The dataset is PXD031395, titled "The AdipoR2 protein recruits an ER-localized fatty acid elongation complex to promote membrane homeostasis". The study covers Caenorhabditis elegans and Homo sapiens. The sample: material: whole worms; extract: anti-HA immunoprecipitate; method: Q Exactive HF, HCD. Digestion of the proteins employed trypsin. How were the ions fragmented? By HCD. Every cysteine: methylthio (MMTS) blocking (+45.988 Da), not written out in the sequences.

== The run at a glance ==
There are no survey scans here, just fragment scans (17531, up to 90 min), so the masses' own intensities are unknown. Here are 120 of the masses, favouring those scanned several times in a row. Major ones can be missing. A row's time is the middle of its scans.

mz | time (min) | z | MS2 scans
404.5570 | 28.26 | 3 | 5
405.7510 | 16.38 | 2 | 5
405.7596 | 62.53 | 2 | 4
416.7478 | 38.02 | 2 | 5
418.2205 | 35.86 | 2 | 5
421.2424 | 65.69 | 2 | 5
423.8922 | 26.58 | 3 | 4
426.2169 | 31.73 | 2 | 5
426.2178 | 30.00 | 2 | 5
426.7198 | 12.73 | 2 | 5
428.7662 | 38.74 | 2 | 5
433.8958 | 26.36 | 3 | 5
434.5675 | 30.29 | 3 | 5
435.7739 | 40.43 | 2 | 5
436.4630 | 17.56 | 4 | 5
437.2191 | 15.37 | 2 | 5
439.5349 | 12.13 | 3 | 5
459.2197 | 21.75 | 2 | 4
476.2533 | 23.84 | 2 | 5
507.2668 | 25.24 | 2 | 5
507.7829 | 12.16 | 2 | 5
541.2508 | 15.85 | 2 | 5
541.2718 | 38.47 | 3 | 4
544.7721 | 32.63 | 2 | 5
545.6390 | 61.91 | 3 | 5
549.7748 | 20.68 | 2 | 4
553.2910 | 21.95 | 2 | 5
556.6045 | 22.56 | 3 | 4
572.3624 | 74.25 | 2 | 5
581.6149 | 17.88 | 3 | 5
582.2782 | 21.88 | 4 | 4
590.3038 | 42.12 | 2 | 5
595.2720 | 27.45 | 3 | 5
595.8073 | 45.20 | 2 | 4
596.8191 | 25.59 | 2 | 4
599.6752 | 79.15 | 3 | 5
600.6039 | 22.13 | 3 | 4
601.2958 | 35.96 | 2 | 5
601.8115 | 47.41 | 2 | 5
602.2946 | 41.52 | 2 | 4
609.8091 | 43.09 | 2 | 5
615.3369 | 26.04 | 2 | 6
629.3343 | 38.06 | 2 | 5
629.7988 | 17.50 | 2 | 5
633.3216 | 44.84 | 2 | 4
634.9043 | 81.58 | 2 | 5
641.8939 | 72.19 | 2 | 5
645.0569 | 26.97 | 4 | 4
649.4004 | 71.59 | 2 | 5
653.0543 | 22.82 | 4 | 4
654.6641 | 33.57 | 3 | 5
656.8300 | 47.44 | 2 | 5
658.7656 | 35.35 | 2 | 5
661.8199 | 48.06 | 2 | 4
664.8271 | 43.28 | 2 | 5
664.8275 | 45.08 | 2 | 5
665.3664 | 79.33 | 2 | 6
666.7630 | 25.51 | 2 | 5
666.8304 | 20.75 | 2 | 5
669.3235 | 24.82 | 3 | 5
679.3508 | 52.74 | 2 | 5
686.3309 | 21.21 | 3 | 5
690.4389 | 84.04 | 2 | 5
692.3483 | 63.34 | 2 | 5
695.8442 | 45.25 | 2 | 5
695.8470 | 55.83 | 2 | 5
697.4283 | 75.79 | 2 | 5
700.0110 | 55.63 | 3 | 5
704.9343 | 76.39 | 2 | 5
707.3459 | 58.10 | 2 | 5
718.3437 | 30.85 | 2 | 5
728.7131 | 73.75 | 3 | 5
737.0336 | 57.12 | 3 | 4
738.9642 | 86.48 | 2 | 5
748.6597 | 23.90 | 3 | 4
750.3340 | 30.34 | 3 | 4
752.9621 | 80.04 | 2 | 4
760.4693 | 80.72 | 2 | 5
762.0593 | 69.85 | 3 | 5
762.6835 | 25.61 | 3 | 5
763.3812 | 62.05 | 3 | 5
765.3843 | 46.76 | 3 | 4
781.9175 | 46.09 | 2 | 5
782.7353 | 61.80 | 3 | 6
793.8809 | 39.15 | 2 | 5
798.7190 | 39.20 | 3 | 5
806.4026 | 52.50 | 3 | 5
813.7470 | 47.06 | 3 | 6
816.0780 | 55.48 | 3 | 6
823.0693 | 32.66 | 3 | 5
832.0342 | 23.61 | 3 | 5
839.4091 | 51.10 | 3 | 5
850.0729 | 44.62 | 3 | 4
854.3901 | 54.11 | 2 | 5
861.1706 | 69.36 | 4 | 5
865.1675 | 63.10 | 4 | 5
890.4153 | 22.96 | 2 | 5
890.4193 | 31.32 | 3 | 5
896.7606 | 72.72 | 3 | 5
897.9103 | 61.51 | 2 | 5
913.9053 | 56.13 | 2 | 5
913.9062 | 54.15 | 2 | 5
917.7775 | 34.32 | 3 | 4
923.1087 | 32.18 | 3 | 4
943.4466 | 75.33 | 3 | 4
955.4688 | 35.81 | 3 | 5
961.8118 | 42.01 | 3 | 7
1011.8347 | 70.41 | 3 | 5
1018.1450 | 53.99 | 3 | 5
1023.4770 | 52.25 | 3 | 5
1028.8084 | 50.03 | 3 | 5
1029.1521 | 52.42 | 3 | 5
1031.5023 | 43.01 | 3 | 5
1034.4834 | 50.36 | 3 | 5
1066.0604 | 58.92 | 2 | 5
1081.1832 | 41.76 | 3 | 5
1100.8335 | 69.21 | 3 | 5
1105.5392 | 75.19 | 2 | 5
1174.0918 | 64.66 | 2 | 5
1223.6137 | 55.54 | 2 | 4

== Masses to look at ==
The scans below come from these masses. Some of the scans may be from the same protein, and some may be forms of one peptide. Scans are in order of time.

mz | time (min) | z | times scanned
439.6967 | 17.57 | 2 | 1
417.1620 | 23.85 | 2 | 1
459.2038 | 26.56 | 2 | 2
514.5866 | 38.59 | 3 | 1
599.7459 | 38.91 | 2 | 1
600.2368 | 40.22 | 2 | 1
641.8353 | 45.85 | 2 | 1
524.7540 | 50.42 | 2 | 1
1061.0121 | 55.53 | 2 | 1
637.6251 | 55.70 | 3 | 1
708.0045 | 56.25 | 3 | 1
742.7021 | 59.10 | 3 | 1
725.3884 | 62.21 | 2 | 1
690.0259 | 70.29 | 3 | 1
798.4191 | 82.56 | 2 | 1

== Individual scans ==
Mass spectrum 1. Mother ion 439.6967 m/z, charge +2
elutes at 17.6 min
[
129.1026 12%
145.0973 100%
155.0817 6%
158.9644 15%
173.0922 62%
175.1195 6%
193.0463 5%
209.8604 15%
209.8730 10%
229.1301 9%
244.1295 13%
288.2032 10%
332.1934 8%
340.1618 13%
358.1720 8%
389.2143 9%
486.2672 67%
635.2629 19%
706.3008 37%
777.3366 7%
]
Assigned peaks: 332.1934 y3+, 389.2143 y4+, 486.2672 y5+, 635.2629 y6+, 706.3008 y7+, 777.3366 y8+, 173.0922 b2+, 244.1295 b3+, 129.1026 y1-H2O+, 155.0817 b2-H2O+, 145.0973 a2+, 340.1618 int PGGQ
Likeliest peptide: TAACPGGQK [0.99]
Source protein: Uncharacterized protein ZC412.3 (ZC412.3, Q23307, Caenorhabditis elegans)

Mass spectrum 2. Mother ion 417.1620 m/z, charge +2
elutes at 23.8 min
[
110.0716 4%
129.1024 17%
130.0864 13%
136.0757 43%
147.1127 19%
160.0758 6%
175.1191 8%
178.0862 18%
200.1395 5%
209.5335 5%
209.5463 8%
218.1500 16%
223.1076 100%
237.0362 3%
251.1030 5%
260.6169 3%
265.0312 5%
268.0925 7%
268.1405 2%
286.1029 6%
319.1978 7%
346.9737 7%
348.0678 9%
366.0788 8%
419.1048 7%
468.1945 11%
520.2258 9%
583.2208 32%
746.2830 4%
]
Assigned peaks: 147.1127 y1+, 218.1500 y2+, 319.1978 y3+, 468.1945 y4+, 583.2208 y5+, 746.2830 y6+, 251.1030 b2+, 129.1024 y1-H2O+, 130.0864 y1-NH3+, 200.1395 y2-H2O+, 223.1076 a2+, 237.0362 int DC-CO, 265.0312 int DC, 348.0678 int DCT-H2O, 366.0788 int DCT, 136.0757 Y immonium
Likeliest peptide: SYDCTAK [0.99]
Source protein: Uncharacterized protein ZC412.3 (ZC412.3, Q23307, Caenorhabditis elegans)

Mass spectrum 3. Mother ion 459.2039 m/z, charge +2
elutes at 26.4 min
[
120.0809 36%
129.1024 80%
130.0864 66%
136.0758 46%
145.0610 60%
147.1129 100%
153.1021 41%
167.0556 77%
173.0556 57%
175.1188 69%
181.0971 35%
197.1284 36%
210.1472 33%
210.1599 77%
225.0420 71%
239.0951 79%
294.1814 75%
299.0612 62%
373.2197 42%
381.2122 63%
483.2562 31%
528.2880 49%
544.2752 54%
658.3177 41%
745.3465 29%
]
Assigned peaks: 147.1129 y1+, 294.1814 y2+, 381.2122 y3+, 544.2752 y4+, 658.3177 y5+, 745.3465 y6+, 173.0556 b2+, 129.1024 y1-H2O+, 130.0864 y1-NH3+, 145.0610 a2+, 120.0809 F immonium, 136.0758 Y immonium
Likeliest peptide: DGSNYSFK [0.99]
Source protein: Uncharacterized protein ZC412.3 (ZC412.3, Q23307, Caenorhabditis elegans)

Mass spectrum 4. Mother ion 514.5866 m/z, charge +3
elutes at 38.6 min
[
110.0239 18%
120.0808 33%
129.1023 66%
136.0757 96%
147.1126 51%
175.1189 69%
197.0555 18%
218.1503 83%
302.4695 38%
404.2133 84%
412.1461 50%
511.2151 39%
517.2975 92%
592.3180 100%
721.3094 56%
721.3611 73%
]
Assigned peaks: 175.1189 y1+, 592.3180 y5+, 721.3611 y6+, 721.3094 b6+, 120.0808 F immonium, 136.0757 Y immonium
Likeliest peptide: KNGEEYVEGNFVR isolated at M+1 [0.90]
Source protein: Uncharacterized protein ZC412.3 (ZC412.3, Q23307, Caenorhabditis elegans)

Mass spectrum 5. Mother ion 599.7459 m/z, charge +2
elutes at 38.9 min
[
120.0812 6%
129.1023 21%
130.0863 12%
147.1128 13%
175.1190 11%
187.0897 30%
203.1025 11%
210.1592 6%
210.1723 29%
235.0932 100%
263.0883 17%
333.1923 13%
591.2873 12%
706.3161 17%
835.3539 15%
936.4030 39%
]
Assigned peaks: 147.1128 y1+, 333.1923 y2+, 591.2873 y5+, 706.3161 y6+, 835.3539 y7+, 936.4030 y8+, 263.0883 b2+, 129.1023 y1-H2O+, 130.0863 y1-NH3+, 235.0932 a2+
Likeliest peptide: CLTEDNGSWK [0.99]
Source protein: Uncharacterized protein ZC412.3 (ZC412.3, Q23307, Caenorhabditis elegans)

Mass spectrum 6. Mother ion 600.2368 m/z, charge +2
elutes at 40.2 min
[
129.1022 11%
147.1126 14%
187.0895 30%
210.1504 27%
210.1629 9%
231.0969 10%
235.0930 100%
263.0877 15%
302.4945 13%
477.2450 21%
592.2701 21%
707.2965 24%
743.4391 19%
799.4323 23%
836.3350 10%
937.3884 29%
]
Compared with scan 5, this peptide measures about 0.98 Da heavier. Recurring here: that scan's b2+ and y1+. Shifted by that mass: that scan's y5+ to 592.2701, y6+ to 707.2965, y7+ to 836.3350, y8+ to 937.3884.
Assigned peaks: 147.1126 y1+, 477.2450 y4+, 592.2701 y5+, 707.2965 y6+, 836.3350 y7+, 937.3884 y8+, 263.0877 b2+, 129.1022 y1-H2O+, 235.0930 a2+, 231.0969 int TE
Likeliest peptide: CLTEDN[Deamidated]GSWK [0.98]
Source protein: Uncharacterized protein ZC412.3 (ZC412.3, Q23307, Caenorhabditis elegans)

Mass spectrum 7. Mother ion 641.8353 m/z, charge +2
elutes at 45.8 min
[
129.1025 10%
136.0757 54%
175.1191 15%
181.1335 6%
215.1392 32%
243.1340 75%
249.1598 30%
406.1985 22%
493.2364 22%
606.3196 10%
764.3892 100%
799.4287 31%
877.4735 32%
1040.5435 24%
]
Assigned peaks: 175.1191 y1+, 606.3196 y6+, 1040.5435 y10+, 243.1340 b2+, 493.2364 b4+, 764.3892 b7+, 215.1392 a2+, 136.0757 Y immonium
Likeliest peptide: [Acetyl]-TVSYALSVSSAR [0.60] or [Acetyl]-TVYSALSVSSAR [0.20]
The peaks leave doubt about the order of one residue pair.
Source protein: Bestrophin homolog (best-16, Q7YXH3, Caenorhabditis elegans), if the peptide is right

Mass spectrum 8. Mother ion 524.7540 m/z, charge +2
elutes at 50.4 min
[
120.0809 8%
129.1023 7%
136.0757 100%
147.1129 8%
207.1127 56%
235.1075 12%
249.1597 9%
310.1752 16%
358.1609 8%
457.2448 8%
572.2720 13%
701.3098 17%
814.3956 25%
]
Assigned peaks: 147.1129 y1+, 310.1752 y2+, 457.2448 y3+, 572.2720 y4+, 701.3098 y5+, 814.3956 y6+, 235.1075 b2+, 129.1023 y1-H2O+, 207.1127 a2+, 358.1609 int IED, 120.0809 F immonium, 136.0757 Y immonium
Likeliest peptide: AYIEDFYK [0.99]
Source protein: V-type proton ATPase subunit (vha-16, Q95YD5, Caenorhabditis elegans)

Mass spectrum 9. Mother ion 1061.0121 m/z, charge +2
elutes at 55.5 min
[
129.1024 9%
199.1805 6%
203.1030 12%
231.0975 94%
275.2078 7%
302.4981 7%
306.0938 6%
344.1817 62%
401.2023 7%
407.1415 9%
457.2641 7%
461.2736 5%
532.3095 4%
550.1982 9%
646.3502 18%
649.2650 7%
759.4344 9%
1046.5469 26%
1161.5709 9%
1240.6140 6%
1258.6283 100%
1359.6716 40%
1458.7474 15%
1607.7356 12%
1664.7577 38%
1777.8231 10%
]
Assigned peaks: 275.2078 y2+, 461.2736 y4+, 532.3095 y5+, 646.3502 y6+, 759.4344 y7+, 1046.5469 y10+, 1161.5709 y11+, 1258.6283 y12+, 1359.6716 y13+, 1458.7474 y14+, 1607.7356 y15+, 1664.7577 y16+, 231.0975 b2+, 344.1817 b3+, 457.2641 b4+, 129.1024 y1-H2O+, 1240.6140 y12-H2O+, 203.1030 a2+, 306.0938 int GCV, 401.2023 int GTEI, 407.1415 int GCVT
Likeliest peptide: TEIIGCVTPDGTEINAGEKK [0.99]
Source protein: Uncharacterized protein ZC412.3 (ZC412.3, Q23307, Caenorhabditis elegans)

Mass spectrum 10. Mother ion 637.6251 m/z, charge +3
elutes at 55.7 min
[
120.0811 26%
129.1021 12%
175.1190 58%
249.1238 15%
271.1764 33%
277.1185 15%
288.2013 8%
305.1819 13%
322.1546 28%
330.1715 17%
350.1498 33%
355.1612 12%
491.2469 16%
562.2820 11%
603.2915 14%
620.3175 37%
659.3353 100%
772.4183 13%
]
Assigned peaks: 305.1819 y3+, 491.2469 y5+, 562.2820 y6+, 659.3353 y7+, 330.1715 y7++, 772.4183 y8+, 277.1185 b2+, 129.1021 y1-H2O+, 249.1238 a2+, 355.1612 int PAGE, 120.0811 F immonium
Likeliest peptide: FEACVGQDGSVIPAGETGK [0.90]
Source protein: Uncharacterized protein ZC412.3 (ZC412.3, Q23307, Caenorhabditis elegans)

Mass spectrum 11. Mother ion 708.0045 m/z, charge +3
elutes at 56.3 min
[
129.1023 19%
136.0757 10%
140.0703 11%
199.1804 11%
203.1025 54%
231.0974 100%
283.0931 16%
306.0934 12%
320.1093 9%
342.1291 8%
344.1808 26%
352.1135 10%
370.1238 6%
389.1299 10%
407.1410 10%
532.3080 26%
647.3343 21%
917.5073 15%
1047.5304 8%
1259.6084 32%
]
Against scan 9, this peptide measures about 0.98 Da heavier. Recurring here: that scan's b2+, b3+ and y5+. Moved by the same mass: scan 9's y6+ to 647.3343, y10+ to 1047.5304, y12+ to 1259.6084.
Assigned peaks: 532.3080 y5+, 647.3343 y6+, 1047.5304 y10+, 1259.6084 y12+, 231.0974 b2+, 344.1808 b3+, 129.1023 y1-H2O+, 203.1025 a2+, 306.0934 int GCV, 320.1093 int IGC, 407.1410 int GCVT
Likeliest peptide: TEIIGCVTPDGTEIN[Deamidated]AGEKK [0.90]
Source protein: Uncharacterized protein ZC412.3 (ZC412.3, Q23307, Caenorhabditis elegans)

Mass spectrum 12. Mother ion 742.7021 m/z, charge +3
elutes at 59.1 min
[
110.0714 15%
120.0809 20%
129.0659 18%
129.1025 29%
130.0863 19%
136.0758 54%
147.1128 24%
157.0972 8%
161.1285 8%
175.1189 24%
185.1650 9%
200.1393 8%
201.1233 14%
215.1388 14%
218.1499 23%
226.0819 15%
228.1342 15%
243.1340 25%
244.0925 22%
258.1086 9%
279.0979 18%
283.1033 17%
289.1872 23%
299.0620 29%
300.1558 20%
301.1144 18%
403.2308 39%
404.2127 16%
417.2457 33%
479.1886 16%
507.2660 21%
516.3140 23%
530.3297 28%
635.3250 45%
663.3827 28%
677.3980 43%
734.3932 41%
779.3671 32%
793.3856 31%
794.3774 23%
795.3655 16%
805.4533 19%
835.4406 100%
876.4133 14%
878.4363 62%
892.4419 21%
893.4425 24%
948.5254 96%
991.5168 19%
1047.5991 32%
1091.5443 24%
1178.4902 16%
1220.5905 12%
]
Assigned peaks: 175.1189 y1+, 507.2660 y4+, 635.3250 y5+, 734.3932 y6+, 835.4406 y7+, 948.5254 y8+, 1047.5991 y9+, 279.0979 b2+, 1178.4902 b10+, 120.0809 F immonium, 136.0758 Y immonium
Likeliest peptide: YDGKDLENNEVITVQNAFR isolated at M+1 [0.90]
Source protein: Uncharacterized protein ZC412.3 (ZC412.3, Q23307, Caenorhabditis elegans)

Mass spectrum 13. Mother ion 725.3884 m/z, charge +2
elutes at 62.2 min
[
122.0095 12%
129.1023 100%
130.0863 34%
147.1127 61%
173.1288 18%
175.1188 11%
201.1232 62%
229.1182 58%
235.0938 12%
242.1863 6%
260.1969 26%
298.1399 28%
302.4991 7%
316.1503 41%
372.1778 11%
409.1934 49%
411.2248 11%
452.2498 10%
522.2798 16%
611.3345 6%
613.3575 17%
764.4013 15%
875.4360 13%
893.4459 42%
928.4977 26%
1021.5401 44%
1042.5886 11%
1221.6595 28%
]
Assigned peaks: 147.1127 y1+, 260.1969 y2+, 409.1934 y3+, 522.2798 y4+, 764.4013 y6+, 893.4459 y7+, 1021.5401 y8+, 1221.6595 y10+, 611.3345 y10++, 229.1182 b2+, 316.1503 b3+, 928.4977 b8+, 129.1023 y1-H2O+, 130.0863 y1-NH3+, 242.1863 y2-H2O+, 875.4360 y7-H2O+, 298.1399 b3-H2O+, 411.2248 b4-H2O+, 201.1232 a2+, 372.1778 int EEL
Likeliest peptide: VESLKEELICLK [0.50] or VESLKEELLCLK [0.50]
I/L variants: identical fragment masses.

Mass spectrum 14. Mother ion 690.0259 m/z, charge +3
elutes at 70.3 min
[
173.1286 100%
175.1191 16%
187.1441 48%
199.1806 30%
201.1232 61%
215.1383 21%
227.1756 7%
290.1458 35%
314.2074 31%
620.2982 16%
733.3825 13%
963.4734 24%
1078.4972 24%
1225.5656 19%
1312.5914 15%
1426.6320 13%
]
Assigned peaks: 175.1191 y1+, 290.1458 y2+, 620.2982 y5+, 733.3825 y6+, 963.4734 y8+, 1078.4972 y9+, 1225.5656 y10+, 1312.5914 y11+, 1426.6320 y12+, 201.1232 b2+, 314.2074 b3+, 173.1286 a2+, 187.1441 int IT-CO, 199.1806 int II-CO, 215.1383 int IT, 227.1756 int II
Likeliest peptide: SIIITINSFDTELSKDDR isolated at M+1 [0.99]
Source protein: V-type proton ATPase subunit (vha-16, Q95YD5, Caenorhabditis elegans)

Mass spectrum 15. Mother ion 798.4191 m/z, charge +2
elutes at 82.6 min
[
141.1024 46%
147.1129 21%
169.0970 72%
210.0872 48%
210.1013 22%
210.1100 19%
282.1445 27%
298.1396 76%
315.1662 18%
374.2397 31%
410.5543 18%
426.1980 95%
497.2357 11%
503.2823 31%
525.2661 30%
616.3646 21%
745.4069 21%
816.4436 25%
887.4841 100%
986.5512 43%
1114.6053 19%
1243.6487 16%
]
Assigned peaks: 147.1129 y1+, 374.2397 y3+, 503.2823 y4+, 616.3646 y5+, 745.4069 y6+, 816.4436 y7+, 887.4841 y8+, 986.5512 y9+, 1114.6053 y10+, 1243.6487 y11+, 282.1445 b3+, 141.1024 int AP-CO, 169.0970 int AP, 298.1396 int PAE, 426.1980 int PAEQ, 525.2661 int PAEQV
Likeliest peptide: [Acetyl]-AAPAEQVAAEIENLK [0.99]
Source protein: Tryptophan--tRNA ligase, cytoplasmic (wars-1, G5EDY2, Caenorhabditis elegans)

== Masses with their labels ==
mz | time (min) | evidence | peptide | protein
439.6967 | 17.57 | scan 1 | TAACPGGQK | ZC412.3
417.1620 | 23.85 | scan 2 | SYDCTAK | ZC412.3
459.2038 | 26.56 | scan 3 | DGSNYSFK | ZC412.3
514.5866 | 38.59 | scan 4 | KNGEEYVEGNFVR isolated at M+1 | ZC412.3
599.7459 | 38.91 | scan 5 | CLTEDNGSWK | ZC412.3
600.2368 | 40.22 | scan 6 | CLTEDN[Deamidated]GSWK | ZC412.3
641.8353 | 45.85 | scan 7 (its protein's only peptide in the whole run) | [Acetyl]-TVSYALSVSSAR (uncertain) | best-16, if the peptide is right (rests on one peptide)
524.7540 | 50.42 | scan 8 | AYIEDFYK | vha-16
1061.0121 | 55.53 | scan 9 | TEIIGCVTPDGTEINAGEKK | ZC412.3
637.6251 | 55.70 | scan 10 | FEACVGQDGSVIPAGETGK | ZC412.3
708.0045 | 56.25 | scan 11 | TEIIGCVTPDGTEIN[Deamidated]AGEKK | ZC412.3
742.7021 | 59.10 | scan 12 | YDGKDLENNEVITVQNAFR isolated at M+1 | ZC412.3
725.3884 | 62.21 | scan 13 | VESLKEELICLK (I or L uncertain) | -
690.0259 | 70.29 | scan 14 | SIIITINSFDTELSKDDR isolated at M+1 | vha-16
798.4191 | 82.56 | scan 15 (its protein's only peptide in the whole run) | [Acetyl]-AAPAEQVAAEIENLK | wars-1 (rests on one peptide)

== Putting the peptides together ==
- Scans 1, 2, 3, 4, 5, 6, 9, 10, 11 and 12: 8 peptides of Uncharacterized protein ZC412.3 (ZC412.3, Q23307, Caenorhabditis elegans). These scans cover residues 22-40, 43-72, 98-106, 128-146, 172-178, 184-196 and 236-243 of its 250 residues.
- Scans 8 and 14: 2 peptides of V-type proton ATPase subunit (vha-16, Q95YD5, Caenorhabditis elegans). These scans cover residues 185-192 and 217-234 of its 348 residues.